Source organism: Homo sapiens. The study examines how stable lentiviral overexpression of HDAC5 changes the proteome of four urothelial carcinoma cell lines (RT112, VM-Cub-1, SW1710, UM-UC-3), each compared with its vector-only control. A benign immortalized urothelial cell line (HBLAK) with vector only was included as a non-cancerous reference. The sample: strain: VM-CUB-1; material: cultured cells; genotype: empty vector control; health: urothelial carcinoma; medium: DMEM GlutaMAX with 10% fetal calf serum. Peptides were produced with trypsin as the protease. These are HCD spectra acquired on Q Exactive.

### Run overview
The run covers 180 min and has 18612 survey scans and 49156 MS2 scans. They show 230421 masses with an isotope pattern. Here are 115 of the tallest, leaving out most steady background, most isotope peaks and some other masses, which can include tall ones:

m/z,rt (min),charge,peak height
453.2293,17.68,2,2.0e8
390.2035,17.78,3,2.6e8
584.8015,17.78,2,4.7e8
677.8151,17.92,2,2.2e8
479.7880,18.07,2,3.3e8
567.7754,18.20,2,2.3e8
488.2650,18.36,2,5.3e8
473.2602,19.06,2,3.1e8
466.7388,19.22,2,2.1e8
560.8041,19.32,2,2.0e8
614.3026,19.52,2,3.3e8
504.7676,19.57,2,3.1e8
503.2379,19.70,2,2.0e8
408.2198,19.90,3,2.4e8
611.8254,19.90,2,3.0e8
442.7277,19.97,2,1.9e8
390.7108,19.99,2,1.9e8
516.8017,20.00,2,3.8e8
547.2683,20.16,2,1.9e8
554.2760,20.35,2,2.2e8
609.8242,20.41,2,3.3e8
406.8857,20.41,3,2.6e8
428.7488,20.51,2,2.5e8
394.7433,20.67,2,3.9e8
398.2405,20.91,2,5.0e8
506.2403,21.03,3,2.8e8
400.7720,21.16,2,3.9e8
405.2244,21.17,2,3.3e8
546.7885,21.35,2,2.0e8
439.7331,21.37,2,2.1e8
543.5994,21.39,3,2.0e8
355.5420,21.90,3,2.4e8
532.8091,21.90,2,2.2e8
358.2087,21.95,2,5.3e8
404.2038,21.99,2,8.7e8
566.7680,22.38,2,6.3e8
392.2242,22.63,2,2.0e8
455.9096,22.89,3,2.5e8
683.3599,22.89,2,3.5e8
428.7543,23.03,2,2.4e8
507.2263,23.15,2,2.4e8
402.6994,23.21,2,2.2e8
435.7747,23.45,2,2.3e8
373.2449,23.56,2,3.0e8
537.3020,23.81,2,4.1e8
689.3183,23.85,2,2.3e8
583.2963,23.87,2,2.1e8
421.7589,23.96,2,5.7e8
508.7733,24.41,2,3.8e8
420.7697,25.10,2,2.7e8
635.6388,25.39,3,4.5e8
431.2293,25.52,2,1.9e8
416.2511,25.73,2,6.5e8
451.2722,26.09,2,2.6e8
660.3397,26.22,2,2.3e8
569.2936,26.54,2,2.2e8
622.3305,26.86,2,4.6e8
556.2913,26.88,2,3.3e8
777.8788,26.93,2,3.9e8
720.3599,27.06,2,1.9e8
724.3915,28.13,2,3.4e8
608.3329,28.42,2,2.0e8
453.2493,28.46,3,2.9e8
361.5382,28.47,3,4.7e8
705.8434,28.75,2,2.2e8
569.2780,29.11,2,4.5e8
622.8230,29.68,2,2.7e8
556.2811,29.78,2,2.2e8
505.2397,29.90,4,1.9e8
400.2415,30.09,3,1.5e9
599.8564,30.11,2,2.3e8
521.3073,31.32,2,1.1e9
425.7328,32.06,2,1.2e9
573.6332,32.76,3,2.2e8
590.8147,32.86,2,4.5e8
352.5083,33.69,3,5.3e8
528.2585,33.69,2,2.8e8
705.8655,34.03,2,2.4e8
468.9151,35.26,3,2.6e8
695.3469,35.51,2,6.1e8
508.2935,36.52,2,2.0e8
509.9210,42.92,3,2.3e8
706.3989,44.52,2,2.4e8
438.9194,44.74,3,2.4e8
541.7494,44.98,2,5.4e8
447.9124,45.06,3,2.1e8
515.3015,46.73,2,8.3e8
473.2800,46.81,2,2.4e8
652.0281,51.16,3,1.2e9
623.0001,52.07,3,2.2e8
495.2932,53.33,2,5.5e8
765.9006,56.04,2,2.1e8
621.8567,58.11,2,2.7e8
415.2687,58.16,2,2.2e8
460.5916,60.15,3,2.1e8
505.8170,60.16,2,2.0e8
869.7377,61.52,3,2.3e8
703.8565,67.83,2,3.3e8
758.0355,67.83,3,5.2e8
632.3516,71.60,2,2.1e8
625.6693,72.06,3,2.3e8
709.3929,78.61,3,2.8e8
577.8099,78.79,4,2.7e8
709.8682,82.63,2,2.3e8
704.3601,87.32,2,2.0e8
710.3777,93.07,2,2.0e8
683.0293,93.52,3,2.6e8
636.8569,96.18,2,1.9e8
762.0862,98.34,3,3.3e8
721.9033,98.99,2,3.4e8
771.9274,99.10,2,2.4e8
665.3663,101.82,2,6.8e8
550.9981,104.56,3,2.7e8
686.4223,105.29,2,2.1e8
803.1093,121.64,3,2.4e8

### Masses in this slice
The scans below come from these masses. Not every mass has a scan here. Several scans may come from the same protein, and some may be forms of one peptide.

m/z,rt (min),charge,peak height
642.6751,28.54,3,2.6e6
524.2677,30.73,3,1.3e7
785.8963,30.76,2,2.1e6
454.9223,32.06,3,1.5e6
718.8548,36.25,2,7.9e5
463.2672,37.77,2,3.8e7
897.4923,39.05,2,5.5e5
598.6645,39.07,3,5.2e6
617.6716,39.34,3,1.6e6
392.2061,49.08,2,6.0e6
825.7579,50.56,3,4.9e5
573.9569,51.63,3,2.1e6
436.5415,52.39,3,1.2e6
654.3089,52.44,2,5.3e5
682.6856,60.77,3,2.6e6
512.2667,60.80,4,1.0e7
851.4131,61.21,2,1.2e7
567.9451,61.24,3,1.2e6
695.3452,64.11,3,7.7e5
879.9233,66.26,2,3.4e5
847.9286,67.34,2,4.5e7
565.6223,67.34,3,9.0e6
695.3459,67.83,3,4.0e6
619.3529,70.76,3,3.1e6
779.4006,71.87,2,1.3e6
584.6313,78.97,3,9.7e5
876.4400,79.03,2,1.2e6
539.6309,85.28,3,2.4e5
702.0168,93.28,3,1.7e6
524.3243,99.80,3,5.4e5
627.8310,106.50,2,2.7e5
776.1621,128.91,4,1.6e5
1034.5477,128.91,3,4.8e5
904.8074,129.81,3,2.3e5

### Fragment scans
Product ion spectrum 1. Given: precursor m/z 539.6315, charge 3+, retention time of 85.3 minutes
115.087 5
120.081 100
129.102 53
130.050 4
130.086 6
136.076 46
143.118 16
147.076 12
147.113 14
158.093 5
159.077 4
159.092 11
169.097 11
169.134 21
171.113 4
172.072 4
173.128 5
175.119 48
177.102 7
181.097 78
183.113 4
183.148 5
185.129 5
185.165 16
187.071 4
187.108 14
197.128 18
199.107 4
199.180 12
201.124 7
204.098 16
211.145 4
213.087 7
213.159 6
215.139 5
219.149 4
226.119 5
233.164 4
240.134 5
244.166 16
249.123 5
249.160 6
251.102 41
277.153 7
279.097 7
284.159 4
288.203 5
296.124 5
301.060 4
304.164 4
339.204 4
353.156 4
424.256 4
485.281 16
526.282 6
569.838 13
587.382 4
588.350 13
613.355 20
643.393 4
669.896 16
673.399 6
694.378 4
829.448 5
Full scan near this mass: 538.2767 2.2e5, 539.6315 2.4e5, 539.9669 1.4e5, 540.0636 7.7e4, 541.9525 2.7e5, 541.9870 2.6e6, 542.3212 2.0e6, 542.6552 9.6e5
Sequences that fit: {"DYLSPVLADLAQRR": "strong, 90%"}
Protein: Ribosome-releasing factor 2, mitochondrial (GFM2, Q969S9)
Fragment assignments: Y immonium (136.076); y_1-NH3 (158.093); y_1 (175.119); a_2 (251.102); b_2 (279.097); internal SPV (284.159); y_10++ (569.838); y_11++ (613.355); y_5 (643.393); y_12++ (669.896)

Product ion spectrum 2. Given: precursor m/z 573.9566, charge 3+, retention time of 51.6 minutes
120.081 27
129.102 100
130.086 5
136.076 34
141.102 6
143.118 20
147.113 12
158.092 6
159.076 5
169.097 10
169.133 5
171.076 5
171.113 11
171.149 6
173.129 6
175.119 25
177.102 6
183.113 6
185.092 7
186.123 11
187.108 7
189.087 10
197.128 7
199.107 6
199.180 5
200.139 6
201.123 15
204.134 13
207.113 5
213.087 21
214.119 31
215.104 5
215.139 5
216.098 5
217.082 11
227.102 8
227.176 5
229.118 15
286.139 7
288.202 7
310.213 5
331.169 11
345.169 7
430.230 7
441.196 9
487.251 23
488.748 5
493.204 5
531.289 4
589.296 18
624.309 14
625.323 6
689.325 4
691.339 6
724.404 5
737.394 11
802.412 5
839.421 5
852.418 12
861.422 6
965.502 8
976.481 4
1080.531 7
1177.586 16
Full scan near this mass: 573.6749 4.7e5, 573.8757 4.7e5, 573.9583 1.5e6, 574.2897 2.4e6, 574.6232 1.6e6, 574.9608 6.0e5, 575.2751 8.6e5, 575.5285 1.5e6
Sequences that fit: {"(cam)-VGIDTPDIDIHGPEGK": "moderate, 70%"}
Protein: Neuroblast differentiation-associated protein AHNAK (AHNAK, Q09666), if the peptide is right
Fragment assignments: a_1 (129.102); y_1-NH3 (130.086); internal GI-CO (143.118); y_1 (147.113); internal GI (171.113); internal PD-CO (185.092); a_2 (186.123); y_2-NH3 (187.108); internal DT-CO (189.087); internal TP (199.107); internal ID-CO (201.123); y_2 (204.134); internal PD (213.087); b_2 (214.119); internal DT (217.082); internal PE (227.102); internal ID (229.118); internal GID (286.139); y_4 (430.230); internal PDID (441.196); y_5 (487.251); y_11++ (589.296); y_6 (624.309); internal PDIDIH (691.339); y_7 (737.394); y_8 (852.418); y_9 (965.502); y_10 (1080.531); y_11 (1177.586)

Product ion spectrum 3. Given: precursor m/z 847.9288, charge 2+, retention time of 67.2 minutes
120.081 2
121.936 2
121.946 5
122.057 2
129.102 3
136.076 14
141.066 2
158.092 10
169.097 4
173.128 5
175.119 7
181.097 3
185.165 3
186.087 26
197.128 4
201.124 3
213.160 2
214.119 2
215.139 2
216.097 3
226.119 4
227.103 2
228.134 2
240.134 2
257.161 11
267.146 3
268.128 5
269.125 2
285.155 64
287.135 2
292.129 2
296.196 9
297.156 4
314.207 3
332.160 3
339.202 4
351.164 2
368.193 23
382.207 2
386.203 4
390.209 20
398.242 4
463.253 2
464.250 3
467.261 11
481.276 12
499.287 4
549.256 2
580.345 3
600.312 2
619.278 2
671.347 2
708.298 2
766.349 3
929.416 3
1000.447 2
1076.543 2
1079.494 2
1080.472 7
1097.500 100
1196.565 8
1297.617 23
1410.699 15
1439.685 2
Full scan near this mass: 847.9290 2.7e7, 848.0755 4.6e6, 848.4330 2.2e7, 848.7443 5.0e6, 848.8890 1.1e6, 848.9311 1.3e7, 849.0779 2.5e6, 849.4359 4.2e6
Sequences that fit: {"NAVITVPAYFNDSQR": "very strong, 99%"}
Protein: Heat shock 70 kDa protein 1A (HSPA1A, P0DMV8) (or a close relative)
Fragment assignments: F immonium (120.081); Y immonium (136.076); a_2 (158.092); internal PA (169.097); y_1 (175.119); internal VI-CO (185.165); b_2 (186.087); internal VP (197.128); internal VI (213.160); internal IT (215.139); internal SQ (216.097); a_3 (257.161); b_3-H2O (267.146); b_3-NH3 (268.128); b_3 (285.155); internal VIT-H2O (296.196); internal VIT (314.207); internal PAY (332.160); y_3 (390.209); b_4 (398.242); b_5-H2O (481.276); b_5 (499.287); y_9++ (549.256); b_6-H2O (580.345); y_5 (619.278); internal PAYFND (708.298); y_6 (766.349); y_7 (929.416); y_8 (1000.447); y_9-H2O (1079.494); y_9-NH3 (1080.472); y_9 (1097.500); y_10 (1196.565); y_11 (1297.617); y_12 (1410.699)
Another precursor seems to contribute: SLYQSAGVAPESFEYIEAHGTGTK/3 at m/z 848.07, with b_2 (201.124); y_5 (463.253); y_6 (600.312); y_7 (671.347); y_10 (1076.543); y_13 (1439.685)

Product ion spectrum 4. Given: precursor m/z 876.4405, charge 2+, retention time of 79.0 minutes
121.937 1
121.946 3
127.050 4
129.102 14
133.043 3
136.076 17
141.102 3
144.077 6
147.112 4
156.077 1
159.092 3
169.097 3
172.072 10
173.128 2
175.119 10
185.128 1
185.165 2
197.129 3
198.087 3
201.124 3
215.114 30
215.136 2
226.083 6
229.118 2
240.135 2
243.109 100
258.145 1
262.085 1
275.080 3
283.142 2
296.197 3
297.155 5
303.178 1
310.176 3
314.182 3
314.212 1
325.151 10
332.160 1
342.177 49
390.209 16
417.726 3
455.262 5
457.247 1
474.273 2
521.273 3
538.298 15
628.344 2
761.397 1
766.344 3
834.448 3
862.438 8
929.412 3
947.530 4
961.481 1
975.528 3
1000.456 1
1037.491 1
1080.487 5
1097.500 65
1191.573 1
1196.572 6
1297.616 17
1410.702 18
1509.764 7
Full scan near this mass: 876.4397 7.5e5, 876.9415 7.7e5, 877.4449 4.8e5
Against scan 3, the neutral mass is about 57.02 Da heavier. Recurring here: that scan's y_3, y_6, y_7, y_8, y_9, y_10, y_11 and y_12. Shifted by that mass: that scan's b_2 to 243.109, b_3 to 342.177, b_4 to 455.262.
Sequences that fit: {"(cam)-NAVITVPAYFNDSQR": "strong, 90%"}
Protein: Heat shock 70 kDa protein 1A (HSPA1A, P0DMV8) (or a close relative)
Fragment assignments: Y immonium (136.076); internal PA-CO (141.102); a_1 (144.077); internal PA (169.097); b_1 (172.072); internal TV-CO (173.128); y_1 (175.119); internal VP (197.129); internal TV (201.124); a_2 (215.114); b_2-NH3 (226.083); b_2 (243.109); y_2 (303.178); a_3 (314.182); b_3-NH3 (325.151); internal PAY (332.160); b_3 (342.177); y_3 (390.209); b_4 (455.262); b_5-H2O (538.298); y_6 (766.344); y_7 (929.412); y_8 (1000.456); y_9 (1097.500); y_10 (1196.572); y_11 (1297.616); y_12 (1410.702); y_13 (1509.764)

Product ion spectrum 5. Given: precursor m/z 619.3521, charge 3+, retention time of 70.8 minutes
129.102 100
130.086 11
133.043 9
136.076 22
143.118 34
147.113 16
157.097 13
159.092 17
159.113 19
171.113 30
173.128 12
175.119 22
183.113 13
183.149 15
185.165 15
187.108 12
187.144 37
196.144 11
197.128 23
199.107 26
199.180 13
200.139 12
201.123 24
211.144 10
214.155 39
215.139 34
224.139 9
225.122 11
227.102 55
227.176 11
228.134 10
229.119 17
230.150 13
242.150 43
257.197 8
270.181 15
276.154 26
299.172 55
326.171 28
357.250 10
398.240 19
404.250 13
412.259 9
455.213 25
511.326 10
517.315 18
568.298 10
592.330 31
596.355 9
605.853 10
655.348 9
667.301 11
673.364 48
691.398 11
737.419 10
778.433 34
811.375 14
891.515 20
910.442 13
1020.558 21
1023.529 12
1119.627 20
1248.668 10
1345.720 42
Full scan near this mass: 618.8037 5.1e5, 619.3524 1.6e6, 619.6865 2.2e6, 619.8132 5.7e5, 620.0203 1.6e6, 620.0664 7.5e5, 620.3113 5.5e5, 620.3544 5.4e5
Sequences that fit: {"VGIQLPEVELSVSTKKE": "very strong, 99%"}
Protein: Neuroblast differentiation-associated protein AHNAK (AHNAK, Q09666)
Fragment assignments: a_2 (129.102); b_2 (157.097); b_3 (270.181); y_2 (276.154); internal GIQ (299.172); internal PEV (326.171); b_4 (398.240); y_3 (404.250); internal GIQL (412.259); internal PEVE (455.213); b_5 (511.326); internal PEVEL (568.298); y_5 (592.330); y_12++ (673.364); y_6 (691.398); b_7 (737.419); y_7 (778.433); y_8 (891.515); y_9 (1020.558); y_10 (1119.627); y_11 (1248.668); y_12 (1345.720)

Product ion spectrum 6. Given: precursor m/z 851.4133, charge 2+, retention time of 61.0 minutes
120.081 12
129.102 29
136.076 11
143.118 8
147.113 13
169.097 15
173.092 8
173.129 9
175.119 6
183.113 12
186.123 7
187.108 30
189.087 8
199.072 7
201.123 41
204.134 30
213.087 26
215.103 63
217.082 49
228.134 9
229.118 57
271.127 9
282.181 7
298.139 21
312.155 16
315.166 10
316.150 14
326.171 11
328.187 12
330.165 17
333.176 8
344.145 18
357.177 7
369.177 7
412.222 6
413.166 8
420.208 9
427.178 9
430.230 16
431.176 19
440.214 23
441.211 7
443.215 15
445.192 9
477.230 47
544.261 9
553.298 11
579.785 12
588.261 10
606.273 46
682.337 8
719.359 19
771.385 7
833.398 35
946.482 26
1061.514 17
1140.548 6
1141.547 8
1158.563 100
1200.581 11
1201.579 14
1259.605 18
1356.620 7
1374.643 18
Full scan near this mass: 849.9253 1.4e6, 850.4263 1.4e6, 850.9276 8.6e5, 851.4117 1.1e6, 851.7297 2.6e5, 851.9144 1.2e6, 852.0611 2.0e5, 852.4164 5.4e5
Sequences that fit: {"VDIDTPDINIEGSEGK": "very strong, 99%"}
Protein: Neuroblast differentiation-associated protein AHNAK (AHNAK, Q09666)
Fragment assignments: y_1-H2O (129.102); y_1 (147.113); y_2-H2O (186.123); a_2 (187.108); internal DT-CO (189.087); internal DT-H2O (199.072); internal DI-CO (201.123); y_2 (204.134); internal PD (213.087); b_2 (215.103); internal DT (217.082); internal IN (228.134); internal DI (229.118); internal IDT-H2O (312.155); y_3-H2O (315.166); y_3-NH3 (316.150); internal PDI (326.171); b_3 (328.187); internal IDT (330.165); y_3 (333.176); internal DID (344.145); internal NIE (357.177); y_4 (420.208); internal PDIN (440.214); b_4 (443.215); internal DIDT (445.192); y_5 (477.230); b_5 (544.261); internal PDINI (553.298); y_11++ (579.785); y_6-H2O (588.261); y_6 (606.273); internal PDINIE (682.337); y_7 (719.359); y_8 (833.398); y_9 (946.482); y_10 (1061.514); y_11-H2O (1140.548); y_11-NH3 (1141.547); y_11 (1158.563); y_12 (1259.605); y_13-H2O (1356.620); y_13 (1374.643)

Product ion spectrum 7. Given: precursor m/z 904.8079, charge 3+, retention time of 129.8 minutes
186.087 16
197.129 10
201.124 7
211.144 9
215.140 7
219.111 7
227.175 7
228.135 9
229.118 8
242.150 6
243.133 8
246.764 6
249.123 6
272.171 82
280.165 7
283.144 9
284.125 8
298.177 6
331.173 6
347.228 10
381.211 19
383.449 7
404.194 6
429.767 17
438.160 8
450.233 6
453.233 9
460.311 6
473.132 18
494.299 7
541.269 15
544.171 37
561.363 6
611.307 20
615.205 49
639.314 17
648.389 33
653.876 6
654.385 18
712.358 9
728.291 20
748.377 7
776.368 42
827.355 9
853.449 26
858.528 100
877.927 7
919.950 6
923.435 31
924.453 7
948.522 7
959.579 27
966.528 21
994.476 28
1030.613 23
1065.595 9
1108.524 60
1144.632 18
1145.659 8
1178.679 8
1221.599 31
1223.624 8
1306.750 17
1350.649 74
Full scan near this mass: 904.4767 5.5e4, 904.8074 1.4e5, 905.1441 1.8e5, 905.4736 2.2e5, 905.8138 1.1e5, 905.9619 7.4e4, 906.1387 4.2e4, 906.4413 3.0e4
Sequences that fit: {"(pyro)-QILDWHFANLEFANATPLSTLSLK": "very strong, 99%"}
Protein: Lysine-specific histone demethylase 1A (KDM1A, O60341)
Fragment assignments: internal AN (186.087); a_2 (197.129); internal LS (201.124); internal PL (211.144); internal TL (215.140); internal FA (219.111); internal IL (227.175); internal NL (228.135); internal LD (229.118); internal LE (243.133); internal PLS-H2O (280.165); internal PLS (298.177); y_3 (347.228); internal FANA (404.194); y_8++ (429.767); b_4 (453.233); y_4 (460.311); y_5 (561.363); b_10++ (611.307); b_5 (639.314); y_6 (648.389); a_6 (748.377); b_6 (776.368); y_8 (858.528); b_7 (923.435); y_9 (959.579); b_8 (994.476); y_10 (1030.613); b_9 (1108.524); b_10 (1221.599); b_11 (1350.649)

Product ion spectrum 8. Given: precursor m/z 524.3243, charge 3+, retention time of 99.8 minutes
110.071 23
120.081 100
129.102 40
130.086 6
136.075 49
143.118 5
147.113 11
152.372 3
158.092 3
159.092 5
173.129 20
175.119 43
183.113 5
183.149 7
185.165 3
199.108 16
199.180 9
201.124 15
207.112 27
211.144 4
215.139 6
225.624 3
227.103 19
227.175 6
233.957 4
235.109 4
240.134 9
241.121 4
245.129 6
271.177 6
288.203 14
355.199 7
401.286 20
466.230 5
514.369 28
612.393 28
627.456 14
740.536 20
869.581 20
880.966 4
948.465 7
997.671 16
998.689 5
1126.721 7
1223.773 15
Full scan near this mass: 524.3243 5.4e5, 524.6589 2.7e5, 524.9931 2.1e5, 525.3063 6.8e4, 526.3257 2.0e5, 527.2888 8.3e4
Sequences that fit: {"ISFPEKELLLLIR": "very strong, 99%"}
Protein: DDB1- and CUL4-associated factor 1 (DCAF1, Q9Y4B6)
Fragment assignments: F immonium (120.081); y_1-NH3 (158.092); a_2 (173.129); y_1 (175.119); b_2-H2O (183.113); internal PE-CO (199.108); internal LL-CO (199.180); b_2 (201.124); internal SF-CO (207.112); internal PE (227.103); internal LL (227.175); internal SF (235.109); internal FP (245.129); y_2-NH3 (271.177); y_2 (288.203); internal PEK (355.199); y_3 (401.286); y_4 (514.369); y_10++ (612.393); y_5 (627.456); y_6 (740.536); y_7 (869.581); y_8 (997.671); y_9 (1126.721); y_10 (1223.773)

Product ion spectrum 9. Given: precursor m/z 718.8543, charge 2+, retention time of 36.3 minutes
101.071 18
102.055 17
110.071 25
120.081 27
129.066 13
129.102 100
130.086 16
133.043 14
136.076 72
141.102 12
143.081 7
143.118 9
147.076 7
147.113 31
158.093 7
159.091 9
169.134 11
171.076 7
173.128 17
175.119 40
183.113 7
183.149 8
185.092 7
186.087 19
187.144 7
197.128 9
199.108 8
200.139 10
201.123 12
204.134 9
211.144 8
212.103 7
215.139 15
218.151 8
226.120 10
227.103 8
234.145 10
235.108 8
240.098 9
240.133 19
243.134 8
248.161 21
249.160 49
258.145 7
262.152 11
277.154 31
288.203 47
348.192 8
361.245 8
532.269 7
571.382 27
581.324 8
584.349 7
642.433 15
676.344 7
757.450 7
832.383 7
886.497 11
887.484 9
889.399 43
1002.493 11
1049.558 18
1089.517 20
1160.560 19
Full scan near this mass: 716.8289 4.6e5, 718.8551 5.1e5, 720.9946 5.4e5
Sequences that fit: {"LYASLGANDEDIR": "very strong, 99%"}
Protein: Armadillo repeat-containing protein 8 (ARMC8, Q8IUR7)
Fragment assignments: E immonium (102.055); Y immonium (136.076); y_1-NH3 (158.093); y_1 (175.119); internal SLG-H2O (240.133); a_2 (249.160); internal SLG (258.145); b_2 (277.154); y_2 (288.203); b_3 (348.192); y_4 (532.269); y_7 (832.383); y_8 (889.399); y_9 (1002.493); y_10 (1089.517); y_11 (1160.560)

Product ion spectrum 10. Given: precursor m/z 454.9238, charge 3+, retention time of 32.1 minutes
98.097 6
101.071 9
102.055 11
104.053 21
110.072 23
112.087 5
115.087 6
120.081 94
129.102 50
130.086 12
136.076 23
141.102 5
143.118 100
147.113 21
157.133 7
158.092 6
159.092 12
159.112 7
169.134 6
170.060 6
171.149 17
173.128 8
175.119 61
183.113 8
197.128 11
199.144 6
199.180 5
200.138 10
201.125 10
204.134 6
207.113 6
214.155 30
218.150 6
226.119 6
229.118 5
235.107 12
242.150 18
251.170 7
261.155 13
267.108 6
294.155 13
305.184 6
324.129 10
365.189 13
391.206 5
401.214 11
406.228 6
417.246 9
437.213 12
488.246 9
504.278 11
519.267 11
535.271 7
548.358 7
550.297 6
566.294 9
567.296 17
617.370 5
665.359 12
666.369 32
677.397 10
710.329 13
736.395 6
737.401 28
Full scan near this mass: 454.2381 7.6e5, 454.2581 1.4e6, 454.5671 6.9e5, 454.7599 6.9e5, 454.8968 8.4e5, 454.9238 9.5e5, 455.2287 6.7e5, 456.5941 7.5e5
Sequences that fit: {"(cam)-VHAPGLNLSGVGGK": "moderate, 65%", "VH(cam)APGLNLSGVGGK": "very weak, 10%"}
The doubt is over which residue is modified.
Protein: Neuroblast differentiation-associated protein AHNAK (AHNAK, Q09666), if the peptide is right
Fragment assignments for the first candidate: H immonium (110.072); a_1 (129.102); y_1-NH3 (130.086); y_1 (147.113); y_2 (204.134); y_3 (261.155); b_2 (294.155); b_3 (365.189); y_5 (417.246); y_6 (504.278); b_5 (519.267); y_7 (617.370)

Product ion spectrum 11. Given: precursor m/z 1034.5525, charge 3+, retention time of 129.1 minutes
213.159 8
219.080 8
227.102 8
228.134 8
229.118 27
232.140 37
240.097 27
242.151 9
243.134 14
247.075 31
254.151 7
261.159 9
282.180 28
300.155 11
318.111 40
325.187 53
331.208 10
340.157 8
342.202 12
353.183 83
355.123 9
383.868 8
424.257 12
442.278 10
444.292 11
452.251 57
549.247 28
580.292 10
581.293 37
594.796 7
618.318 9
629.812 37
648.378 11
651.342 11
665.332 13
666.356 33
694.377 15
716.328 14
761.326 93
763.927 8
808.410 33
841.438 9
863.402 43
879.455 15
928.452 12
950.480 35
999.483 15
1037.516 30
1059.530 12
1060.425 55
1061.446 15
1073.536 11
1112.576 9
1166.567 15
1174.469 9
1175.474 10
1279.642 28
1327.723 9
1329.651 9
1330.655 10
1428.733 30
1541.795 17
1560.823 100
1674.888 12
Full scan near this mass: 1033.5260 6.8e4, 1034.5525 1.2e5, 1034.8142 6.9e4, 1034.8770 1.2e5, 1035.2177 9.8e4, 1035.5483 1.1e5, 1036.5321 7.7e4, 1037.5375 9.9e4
Sequences that fit: {"AHGISSYFPVQAAVIPALLESAAC(cam)GFLVGR": "very strong, 99%"}
Protein: ATP-dependent RNA helicase DDX51 (DDX51, Q8N8A6)
Fragment assignments: y_2 (232.140); internal AAV (242.151); internal IPA (282.180); internal PVQ (325.187); y_3 (331.208); y_4 (444.292); b_12++ (629.812); y_6 (648.378); b_13++ (665.332); b_7 (716.328); y_7 (808.410); b_8 (863.402); y_8 (879.455); y_9 (950.480); y_10 (1037.516); b_10 (1059.530); y_11 (1166.567); y_12 (1279.642); b_13 (1329.651); b_13 isotope (1330.655); b_14 (1428.733); b_15 (1541.795); y_15 (1560.823)

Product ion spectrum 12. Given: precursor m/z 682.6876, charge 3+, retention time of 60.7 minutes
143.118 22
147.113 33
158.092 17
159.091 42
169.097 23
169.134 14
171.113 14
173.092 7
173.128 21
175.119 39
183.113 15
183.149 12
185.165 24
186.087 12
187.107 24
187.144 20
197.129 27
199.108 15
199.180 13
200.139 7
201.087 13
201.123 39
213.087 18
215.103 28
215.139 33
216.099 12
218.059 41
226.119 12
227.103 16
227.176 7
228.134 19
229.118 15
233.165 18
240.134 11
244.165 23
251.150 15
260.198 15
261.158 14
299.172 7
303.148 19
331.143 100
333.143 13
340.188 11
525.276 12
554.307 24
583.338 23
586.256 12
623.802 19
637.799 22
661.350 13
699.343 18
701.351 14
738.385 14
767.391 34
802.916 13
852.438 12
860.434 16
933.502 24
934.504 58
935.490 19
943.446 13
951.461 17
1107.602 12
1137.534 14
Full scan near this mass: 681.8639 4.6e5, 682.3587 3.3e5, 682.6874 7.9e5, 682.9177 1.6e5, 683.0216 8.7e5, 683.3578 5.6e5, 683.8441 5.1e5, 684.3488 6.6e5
Sequences that fit: {"VDINAPDVDVRGPDWHLK": "very strong, 99%"}
Protein: Neuroblast differentiation-associated protein AHNAK (AHNAK, Q09666)
Fragment assignments: y_1 (147.113); W immonium (159.091); a_2 (187.107); b_2 (215.103); y_2 (260.198); internal INA (299.172); y_9++ (554.307); y_4 (583.338); y_11++ (661.350); y_13++ (767.391); y_14++ (802.916); y_7 (852.438); y_9 (1107.602)

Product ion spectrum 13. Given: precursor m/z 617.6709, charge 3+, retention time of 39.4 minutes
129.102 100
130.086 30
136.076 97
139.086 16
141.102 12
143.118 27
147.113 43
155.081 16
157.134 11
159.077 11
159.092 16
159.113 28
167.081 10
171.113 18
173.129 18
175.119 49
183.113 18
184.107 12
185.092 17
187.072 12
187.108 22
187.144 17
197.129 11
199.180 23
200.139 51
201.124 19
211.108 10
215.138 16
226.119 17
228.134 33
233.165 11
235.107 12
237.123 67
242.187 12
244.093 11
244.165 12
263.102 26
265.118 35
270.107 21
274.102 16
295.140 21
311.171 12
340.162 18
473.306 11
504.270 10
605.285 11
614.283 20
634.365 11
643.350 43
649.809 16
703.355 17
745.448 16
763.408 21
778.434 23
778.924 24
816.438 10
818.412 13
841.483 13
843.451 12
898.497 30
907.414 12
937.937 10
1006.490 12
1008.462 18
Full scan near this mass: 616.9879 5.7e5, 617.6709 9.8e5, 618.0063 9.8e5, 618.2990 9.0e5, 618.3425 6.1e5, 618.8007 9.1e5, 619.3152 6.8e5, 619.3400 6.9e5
Sequences that fit: {"(cam)-GPQVSGELKGPGVDVNLK": "very weak, 30%"}
Protein: Neuroblast differentiation-associated protein AHNAK (AHNAK, Q09666), if the peptide is right
Fragment assignments: y_1-H2O (129.102); y_1-NH3 (130.086); y_1 (147.113); a_2 (184.107); y_2-H2O (242.187); b_3 (340.162); y_4 (473.306); y_8 (841.483); y_9 (898.497)

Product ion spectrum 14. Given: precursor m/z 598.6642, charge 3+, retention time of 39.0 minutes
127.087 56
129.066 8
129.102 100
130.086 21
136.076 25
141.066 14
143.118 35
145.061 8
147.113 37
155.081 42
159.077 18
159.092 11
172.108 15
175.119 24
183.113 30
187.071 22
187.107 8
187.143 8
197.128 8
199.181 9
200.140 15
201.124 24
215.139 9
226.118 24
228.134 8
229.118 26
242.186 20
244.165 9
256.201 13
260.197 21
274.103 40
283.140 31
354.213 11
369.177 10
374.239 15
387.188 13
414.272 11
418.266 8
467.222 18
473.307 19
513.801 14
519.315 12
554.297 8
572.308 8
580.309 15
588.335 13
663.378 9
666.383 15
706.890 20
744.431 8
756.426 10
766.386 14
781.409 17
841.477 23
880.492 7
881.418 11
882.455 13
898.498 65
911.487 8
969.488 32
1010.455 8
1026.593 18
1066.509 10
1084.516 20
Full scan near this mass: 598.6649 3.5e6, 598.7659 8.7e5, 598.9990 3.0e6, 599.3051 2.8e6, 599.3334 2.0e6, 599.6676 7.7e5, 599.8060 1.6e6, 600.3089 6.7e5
Sequences that fit: {"GPQVSGELKGPGVDVNLK": "very strong, 99%"}
Protein: Neuroblast differentiation-associated protein AHNAK (AHNAK, Q09666)
Fragment assignments: a_2 (127.087); y_1-H2O (129.102); y_1-NH3 (130.086); y_1 (147.113); b_2 (155.081); y_2-H2O (242.186); y_2 (260.197); internal SGE (274.103); b_3 (283.140); internal PGVD (369.177); y_3 (374.239); internal SGEL (387.188); y_4 (473.307); y_10++ (513.801); b_12++ (554.297); y_5 (588.335); y_13++ (663.378); y_14++ (706.890); y_7 (744.431); y_15++ (756.426); y_8 (841.477); y_9-H2O (880.492); y_9 (898.498); y_10 (1026.593)
Another precursor seems to contribute: LDSTDFTGTIK/2 at m/z 599.31, with b_2 (229.118); y_4 (418.266); y_5 (519.315); y_6 (666.383); y_7 (781.409); y_8 (882.455); y_9 (969.488); y_10 (1084.516)

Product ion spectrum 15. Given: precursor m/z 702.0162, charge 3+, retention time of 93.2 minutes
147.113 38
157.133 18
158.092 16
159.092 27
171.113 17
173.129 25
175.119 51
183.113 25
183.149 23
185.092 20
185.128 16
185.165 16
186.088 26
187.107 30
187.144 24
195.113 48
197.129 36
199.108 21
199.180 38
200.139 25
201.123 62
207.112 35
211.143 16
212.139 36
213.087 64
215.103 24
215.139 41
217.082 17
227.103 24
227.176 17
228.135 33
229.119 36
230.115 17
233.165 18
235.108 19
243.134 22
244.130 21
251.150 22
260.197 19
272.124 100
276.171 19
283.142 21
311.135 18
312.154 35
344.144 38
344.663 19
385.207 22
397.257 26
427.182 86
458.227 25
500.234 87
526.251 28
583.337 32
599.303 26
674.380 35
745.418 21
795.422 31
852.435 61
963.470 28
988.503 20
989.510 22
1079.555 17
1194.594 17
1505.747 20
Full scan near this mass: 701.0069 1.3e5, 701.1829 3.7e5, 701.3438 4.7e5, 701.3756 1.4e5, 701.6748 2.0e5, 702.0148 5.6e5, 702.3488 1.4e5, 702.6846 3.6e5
Sequences that fit: {"(cam)-VDIDVPDVDVQGPDWHLK": "moderate, 75%"}
Protein: Neuroblast differentiation-associated protein AHNAK (AHNAK, Q09666), if the peptide is right
Fragment assignments: y_1 (147.113); W immonium (159.092); a_2 (244.130); y_2 (260.197); b_2 (272.124); internal QGP (283.142); internal DVP (312.154); internal DID (344.144); b_3 (385.207); y_3 (397.257); internal DVPD (427.182); b_4 (500.234); internal PDVDV (526.251); y_4 (583.337); b_5 (599.303); y_6 (795.422); y_7 (852.435); y_8-NH3 (963.470); y_9 (1079.555); y_10 (1194.594); y_13 (1505.747)

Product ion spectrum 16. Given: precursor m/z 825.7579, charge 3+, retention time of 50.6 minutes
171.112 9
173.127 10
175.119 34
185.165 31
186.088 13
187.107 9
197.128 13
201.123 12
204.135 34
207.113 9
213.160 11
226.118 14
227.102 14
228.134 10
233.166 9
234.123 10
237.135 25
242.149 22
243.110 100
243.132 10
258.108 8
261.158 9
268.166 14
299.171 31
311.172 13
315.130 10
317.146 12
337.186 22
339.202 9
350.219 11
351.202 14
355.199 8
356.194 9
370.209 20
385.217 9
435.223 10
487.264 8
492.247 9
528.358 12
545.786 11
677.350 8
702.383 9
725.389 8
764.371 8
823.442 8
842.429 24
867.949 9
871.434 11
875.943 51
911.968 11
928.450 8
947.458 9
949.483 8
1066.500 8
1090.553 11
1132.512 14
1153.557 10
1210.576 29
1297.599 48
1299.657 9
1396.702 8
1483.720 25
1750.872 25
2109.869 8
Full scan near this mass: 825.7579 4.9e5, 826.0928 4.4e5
Sequences that fit: {"GGQIGLQAPGLSVSGPQGH(cam)LESGSGK": "moderate, 70%"}
Protein: Neuroblast differentiation-associated protein AHNAK (AHNAK, Q09666), if the peptide is right
Fragment assignments: y_2-NH3 (187.107); y_2 (204.135); internal APG (226.118); b_3 (243.110); internal PGL (268.166); internal GQI (299.171); internal APGL (339.202); internal PGLS (355.199); b_4 (356.194); internal GLQA (370.209); y_5 (435.223); y_7 (677.350); b_8 (725.389); y_8 (871.434); y_18++ (875.943); y_9 (928.450); y_11 (1153.557); y_12 (1210.576); y_13 (1297.599); y_14 (1396.702); y_15 (1483.720); y_18 (1750.872)

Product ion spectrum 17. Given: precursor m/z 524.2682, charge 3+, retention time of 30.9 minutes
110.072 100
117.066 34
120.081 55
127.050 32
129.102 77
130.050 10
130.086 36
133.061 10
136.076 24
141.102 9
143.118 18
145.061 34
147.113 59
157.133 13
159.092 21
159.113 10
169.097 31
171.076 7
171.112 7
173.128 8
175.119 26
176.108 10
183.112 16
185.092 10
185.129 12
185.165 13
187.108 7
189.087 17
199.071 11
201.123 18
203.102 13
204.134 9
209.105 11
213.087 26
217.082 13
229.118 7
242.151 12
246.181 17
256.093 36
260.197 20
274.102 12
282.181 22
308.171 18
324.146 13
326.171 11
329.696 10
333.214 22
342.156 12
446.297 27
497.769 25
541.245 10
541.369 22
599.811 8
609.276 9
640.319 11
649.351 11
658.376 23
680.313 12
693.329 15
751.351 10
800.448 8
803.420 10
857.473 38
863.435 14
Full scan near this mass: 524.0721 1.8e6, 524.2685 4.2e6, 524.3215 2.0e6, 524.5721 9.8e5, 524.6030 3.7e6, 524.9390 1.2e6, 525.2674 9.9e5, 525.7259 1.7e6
Sequences that fit: {"GSEVGFHGAAPDISVK": "very strong, 99%"}
Protein: Neuroblast differentiation-associated protein AHNAK (AHNAK, Q09666)
Fragment assignments: H immonium (110.072); a_2 (117.066); F immonium (120.081); b_2-H2O (127.050); y_1-H2O (129.102); y_1-NH3 (130.086); internal AP-CO (141.102); b_2 (145.061); y_1 (147.113); internal SV-CO (159.113); internal AP (169.097); internal IS-CO (173.128); internal IS-H2O (183.112); internal PD-CO (185.092); internal SV (187.108); internal SE-CO (189.087); internal SE-H2O (199.071); internal IS (201.123); internal PD (213.087); internal SE (217.082); internal EV (229.118); y_2 (246.181); b_3-H2O (256.093); b_3 (274.102); internal PDI (326.171); y_6++ (329.696); y_3 (333.214); internal GFH (342.156); y_4 (446.297); y_10++ (497.769); y_12++ (599.811); y_13++ (649.351); y_6 (658.376); y_8 (800.448); y_9 (857.473)

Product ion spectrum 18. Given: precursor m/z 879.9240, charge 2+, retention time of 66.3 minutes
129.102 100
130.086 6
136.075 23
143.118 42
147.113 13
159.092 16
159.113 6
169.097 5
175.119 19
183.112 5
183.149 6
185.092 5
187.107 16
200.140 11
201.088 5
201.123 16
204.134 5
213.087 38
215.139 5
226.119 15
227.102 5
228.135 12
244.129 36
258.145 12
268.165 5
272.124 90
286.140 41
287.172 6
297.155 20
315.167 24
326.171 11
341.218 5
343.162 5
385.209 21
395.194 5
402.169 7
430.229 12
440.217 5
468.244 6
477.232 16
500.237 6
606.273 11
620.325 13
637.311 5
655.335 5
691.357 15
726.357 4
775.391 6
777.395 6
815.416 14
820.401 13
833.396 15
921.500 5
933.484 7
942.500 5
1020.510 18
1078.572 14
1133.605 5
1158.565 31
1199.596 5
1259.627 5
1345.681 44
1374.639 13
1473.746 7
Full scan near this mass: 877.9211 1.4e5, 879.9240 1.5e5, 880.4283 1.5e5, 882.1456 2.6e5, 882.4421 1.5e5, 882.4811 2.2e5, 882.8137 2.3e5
Against scan 6, the neutral mass is about 57.02 Da heavier. The peaks in common include that scan's y_1, y_2, y_5, y_6, y_8, y_11, y_12 and y_13. Moved by the same mass: scan 6's b_2 to 272.124, b_3 to 385.209, b_4 to 500.237.
Sequences that fit: {"(cam)-VDIDTPDINIEGSEGK": "moderate, 70%"}
Protein: Neuroblast differentiation-associated protein AHNAK (AHNAK, Q09666), if the peptide is right
Fragment assignments: a_1 (129.102); y_1-NH3 (130.086); y_1 (147.113); internal PD-CO (185.092); y_2-NH3 (187.107); internal IN-CO (200.140); y_2 (204.134); internal PD (213.087); internal IN (228.135); a_2 (244.129); b_2 (272.124); y_3-H2O (315.167); internal PDI (326.171); internal INI (341.218); internal DIN (343.162); b_3 (385.209); internal PDIN (440.217); y_5 (477.232); b_4 (500.237); y_6 (606.273); y_8 (833.396); y_11 (1158.565); y_12 (1259.627); y_13 (1374.639)

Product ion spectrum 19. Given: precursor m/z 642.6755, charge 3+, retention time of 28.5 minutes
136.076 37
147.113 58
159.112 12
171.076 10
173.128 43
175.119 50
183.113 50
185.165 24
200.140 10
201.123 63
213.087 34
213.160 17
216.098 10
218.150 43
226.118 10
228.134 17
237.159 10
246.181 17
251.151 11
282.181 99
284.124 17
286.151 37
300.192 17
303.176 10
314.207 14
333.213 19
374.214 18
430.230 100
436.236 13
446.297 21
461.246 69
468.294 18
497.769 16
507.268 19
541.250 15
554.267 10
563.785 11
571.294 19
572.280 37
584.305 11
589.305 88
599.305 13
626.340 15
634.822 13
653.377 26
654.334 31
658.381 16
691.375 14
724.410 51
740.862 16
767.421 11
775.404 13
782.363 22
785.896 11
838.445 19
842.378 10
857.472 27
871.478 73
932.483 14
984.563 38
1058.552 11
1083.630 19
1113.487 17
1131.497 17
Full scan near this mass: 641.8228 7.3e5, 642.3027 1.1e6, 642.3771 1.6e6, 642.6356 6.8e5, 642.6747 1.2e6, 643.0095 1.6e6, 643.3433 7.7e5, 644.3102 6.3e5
Compared with scan 17, this peptide measures about 355.22 Da heavier. Shared peaks include that scan's y_1, y_2, y_3, y_4, y_6, y_9 and y_10++.
Sequences that fit: {"GGLKGSEVGFHGAAPDISVK": "very strong, 99%"}
Protein: Neuroblast differentiation-associated protein AHNAK (AHNAK, Q09666)
Fragment assignments: y_1 (147.113); a_3 (200.140); b_3 (228.134); y_2 (246.181); y_3 (333.213); y_4 (446.297); y_10++ (497.769); b_12++ (563.785); b_13++ (599.305); b_14++ (634.822); y_6 (658.381); b_16++ (740.862); y_16++ (785.896); y_9 (857.472); b_10 (932.483)

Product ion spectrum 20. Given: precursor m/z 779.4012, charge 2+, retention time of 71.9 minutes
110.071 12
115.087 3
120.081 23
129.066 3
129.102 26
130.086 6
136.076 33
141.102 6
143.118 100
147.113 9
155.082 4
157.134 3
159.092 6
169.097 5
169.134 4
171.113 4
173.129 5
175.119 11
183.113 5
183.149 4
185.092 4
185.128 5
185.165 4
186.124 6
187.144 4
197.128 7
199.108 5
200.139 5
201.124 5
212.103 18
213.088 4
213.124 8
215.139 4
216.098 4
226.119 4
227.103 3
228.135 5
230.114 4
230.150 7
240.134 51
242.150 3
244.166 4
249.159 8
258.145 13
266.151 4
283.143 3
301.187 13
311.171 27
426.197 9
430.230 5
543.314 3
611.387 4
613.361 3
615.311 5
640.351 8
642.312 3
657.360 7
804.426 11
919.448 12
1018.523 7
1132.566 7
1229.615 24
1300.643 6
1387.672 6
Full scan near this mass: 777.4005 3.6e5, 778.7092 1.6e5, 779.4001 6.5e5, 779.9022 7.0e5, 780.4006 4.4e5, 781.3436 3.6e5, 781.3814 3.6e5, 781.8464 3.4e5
Sequences that fit: {"(cam)-ISAPNVDFNLEGPK": "strong, 90%"}
Protein: Neuroblast differentiation-associated protein AHNAK (AHNAK, Q09666)
Fragment assignments: F immonium (120.081); y_1-H2O (129.102); y_1-NH3 (130.086); internal AP-CO (141.102); a_1 (143.118); y_1 (147.113); internal GP (155.082); internal AP (169.097); b_1 (171.113); internal NL-CO (200.139); internal PN (212.103); internal NL (228.135); a_2 (230.150); b_2-H2O (240.134); y_2 (244.166); b_2 (258.145); internal APN (283.143); y_3 (301.187); b_3-H2O (311.171); internal PNVD (426.197); y_4 (430.230); y_5 (543.314); y_11++ (615.311); y_12-NH3++ (642.312); y_6 (657.360); y_7 (804.426); y_8 (919.448); y_9 (1018.523); y_10 (1132.566); y_11 (1229.615); y_12 (1300.643)

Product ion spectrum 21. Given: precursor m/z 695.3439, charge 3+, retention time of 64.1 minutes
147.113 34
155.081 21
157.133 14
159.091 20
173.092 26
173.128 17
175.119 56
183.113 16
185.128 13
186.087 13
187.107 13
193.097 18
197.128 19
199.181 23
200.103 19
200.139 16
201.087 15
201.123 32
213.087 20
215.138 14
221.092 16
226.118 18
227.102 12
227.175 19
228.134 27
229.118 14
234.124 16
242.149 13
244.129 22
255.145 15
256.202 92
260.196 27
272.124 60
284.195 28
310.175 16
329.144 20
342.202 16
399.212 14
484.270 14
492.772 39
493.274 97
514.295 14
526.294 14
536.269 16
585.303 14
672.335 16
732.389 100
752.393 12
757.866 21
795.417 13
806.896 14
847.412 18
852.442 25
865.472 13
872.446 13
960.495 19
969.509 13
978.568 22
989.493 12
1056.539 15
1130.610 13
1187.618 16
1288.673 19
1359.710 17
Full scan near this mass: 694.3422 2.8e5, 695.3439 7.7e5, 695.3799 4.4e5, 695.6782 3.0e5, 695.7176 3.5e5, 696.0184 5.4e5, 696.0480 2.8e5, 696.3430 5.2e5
Sequences that fit: {"(cam)-VDINAPDVDVHGPDWHLK": "weak, 40%"}
Protein: Neuroblast differentiation-associated protein AHNAK (AHNAK, Q09666), if the peptide is right
Fragment assignments: y_1 (147.113); W immonium (159.091); a_2 (244.129); y_2 (260.196); b_2 (272.124); y_9-NH3++ (536.269); y_13++ (757.866); y_6 (795.417); y_7 (852.442); y_8 (989.493)

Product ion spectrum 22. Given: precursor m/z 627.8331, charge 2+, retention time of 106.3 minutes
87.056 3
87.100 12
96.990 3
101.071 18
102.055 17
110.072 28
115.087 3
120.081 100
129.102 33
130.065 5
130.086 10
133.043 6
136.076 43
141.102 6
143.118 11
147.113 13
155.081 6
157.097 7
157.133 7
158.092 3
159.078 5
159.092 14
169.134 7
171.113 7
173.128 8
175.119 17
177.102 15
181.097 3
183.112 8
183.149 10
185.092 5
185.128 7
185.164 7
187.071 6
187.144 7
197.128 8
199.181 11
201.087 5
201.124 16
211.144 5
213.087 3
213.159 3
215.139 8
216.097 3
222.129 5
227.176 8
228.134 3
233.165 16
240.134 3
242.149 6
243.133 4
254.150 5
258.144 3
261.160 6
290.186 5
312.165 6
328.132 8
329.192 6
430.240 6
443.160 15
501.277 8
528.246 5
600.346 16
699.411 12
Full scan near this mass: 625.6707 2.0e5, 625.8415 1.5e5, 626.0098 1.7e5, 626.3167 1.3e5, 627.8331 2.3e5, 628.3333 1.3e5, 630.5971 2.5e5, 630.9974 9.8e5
Sequences that fit: {"C(pyrocam)LADIVVATPGR": "weak, 40%"}
Protein: ATP-dependent RNA helicase DDX51 (DDX51, Q8N8A6), if the peptide is right
Fragment assignments: y_1-NH3 (158.092); y_1 (175.119); y_3-NH3 (312.165); b_3 (328.132); y_3 (329.192); y_4 (430.240); b_4 (443.160); y_5 (501.277); y_6 (600.346); y_7 (699.411)

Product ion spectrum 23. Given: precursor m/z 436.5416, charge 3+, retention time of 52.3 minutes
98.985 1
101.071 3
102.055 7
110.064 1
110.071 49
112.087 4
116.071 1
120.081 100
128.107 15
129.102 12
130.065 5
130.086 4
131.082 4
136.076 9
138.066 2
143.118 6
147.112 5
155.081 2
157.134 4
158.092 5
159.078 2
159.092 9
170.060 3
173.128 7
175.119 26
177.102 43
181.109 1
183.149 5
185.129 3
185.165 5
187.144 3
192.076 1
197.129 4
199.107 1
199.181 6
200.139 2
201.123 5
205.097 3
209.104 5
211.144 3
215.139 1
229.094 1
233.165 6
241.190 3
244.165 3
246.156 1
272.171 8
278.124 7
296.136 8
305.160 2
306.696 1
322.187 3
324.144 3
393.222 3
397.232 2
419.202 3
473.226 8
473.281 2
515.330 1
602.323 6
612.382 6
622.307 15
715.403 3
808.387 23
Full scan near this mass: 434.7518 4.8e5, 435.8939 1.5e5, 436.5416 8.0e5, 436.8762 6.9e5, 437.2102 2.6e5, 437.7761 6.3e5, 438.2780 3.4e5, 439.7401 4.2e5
Sequences that fit: {"GFSAHWWNFR": "very strong, 99%"}
Protein: Fatty acid desaturase 3 (FADS3, Q9Y5Q0)
Fragment assignments: H immonium (110.071); R-NH3 immonium (112.087); F immonium (120.081); internal SA-CO (131.082); y_1-NH3 (158.092); internal SA (159.078); W immonium (159.092); y_1 (175.119); a_2 (177.102); internal AH-CO (181.109); b_2 (205.097); internal AH (209.104); internal SAH-H2O (278.124); internal SAH (296.136); y_2-NH3 (305.160); y_2 (322.187); internal HW (324.144); y_3-NH3 (419.202); y_6++ (473.226); y_4 (622.307); y_5 (808.387)

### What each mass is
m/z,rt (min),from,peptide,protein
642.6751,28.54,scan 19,GGLKGSEVGFHGAAPDISVK,AHNAK
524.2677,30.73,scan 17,GSEVGFHGAAPDISVK,AHNAK
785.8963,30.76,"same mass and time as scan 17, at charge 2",GSEVGFHGAAPDISVK,AHNAK
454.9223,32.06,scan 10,(cam)-VHAPGLNLSGVGGK (uncertain),"AHNAK, if the peptide is right"
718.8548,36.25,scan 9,LYASLGANDEDIR,ARMC8
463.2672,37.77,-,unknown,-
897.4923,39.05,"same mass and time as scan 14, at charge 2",GPQVSGELKGPGVDVNLK,AHNAK
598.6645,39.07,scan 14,GPQVSGELKGPGVDVNLK,AHNAK
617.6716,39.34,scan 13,(cam)-GPQVSGELKGPGVDVNLK (only a guess),"AHNAK, if the peptide is right"
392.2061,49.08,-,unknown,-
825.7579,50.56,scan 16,GGQIGLQAPGLSVSGPQGH(cam)LESGSGK (uncertain),"AHNAK, if the peptide is right"
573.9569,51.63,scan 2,(cam)-VGIDTPDIDIHGPEGK (uncertain),"AHNAK, if the peptide is right"
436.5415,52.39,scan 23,GFSAHWWNFR,FADS3
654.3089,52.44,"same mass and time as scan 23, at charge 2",GFSAHWWNFR,FADS3
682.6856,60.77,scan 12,VDINAPDVDVRGPDWHLK,AHNAK
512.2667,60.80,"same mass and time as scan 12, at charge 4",VDINAPDVDVRGPDWHLK,AHNAK
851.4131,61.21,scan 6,VDIDTPDINIEGSEGK,AHNAK
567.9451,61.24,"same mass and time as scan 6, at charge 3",VDIDTPDINIEGSEGK,AHNAK
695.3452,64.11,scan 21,(cam)-VDINAPDVDVHGPDWHLK (only a guess),"AHNAK, if the peptide is right"
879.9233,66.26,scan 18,(cam)-VDIDTPDINIEGSEGK (uncertain),"AHNAK, if the peptide is right"
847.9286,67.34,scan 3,NAVITVPAYFNDSQR,HSPA1A (or a close relative)
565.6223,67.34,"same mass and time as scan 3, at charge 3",NAVITVPAYFNDSQR,HSPA1A (or a close relative)
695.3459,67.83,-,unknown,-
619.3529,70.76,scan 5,VGIQLPEVELSVSTKKE,AHNAK
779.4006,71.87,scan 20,(cam)-ISAPNVDFNLEGPK,AHNAK
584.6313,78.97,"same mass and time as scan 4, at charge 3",(cam)-NAVITVPAYFNDSQR,HSPA1A (or a close relative)
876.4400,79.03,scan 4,(cam)-NAVITVPAYFNDSQR,HSPA1A (or a close relative)
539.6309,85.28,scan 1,DYLSPVLADLAQRR,GFM2
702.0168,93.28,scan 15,(cam)-VDIDVPDVDVQGPDWHLK (uncertain),"AHNAK, if the peptide is right"
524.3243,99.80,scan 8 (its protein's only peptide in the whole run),ISFPEKELLLLIR,DCAF1 (rests on one peptide)
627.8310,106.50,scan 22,C(pyrocam)LADIVVATPGR (only a guess),"DDX51, if the peptide is right"
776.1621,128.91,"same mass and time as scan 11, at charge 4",AHGISSYFPVQAAVIPALLESAAC(cam)GFLVGR,DDX51
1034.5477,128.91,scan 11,AHGISSYFPVQAAVIPALLESAAC(cam)GFLVGR,DDX51
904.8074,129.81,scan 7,(pyro)-QILDWHFANLEFANATPLSTLSLK,KDM1A

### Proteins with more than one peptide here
- Scans 5, 6, 12, 14, 17, 19 and 20: 7 peptides of Neuroblast differentiation-associated protein AHNAK (AHNAK, Q09666). These scans cover residues 3712-3727, 3914-3931, 5426-5443, 5447-5460, 5525-5544 and 5874-5890 of its 5890 residues. Scans 2, 10, 13, 15, 16, 18 and 21 may belong here too.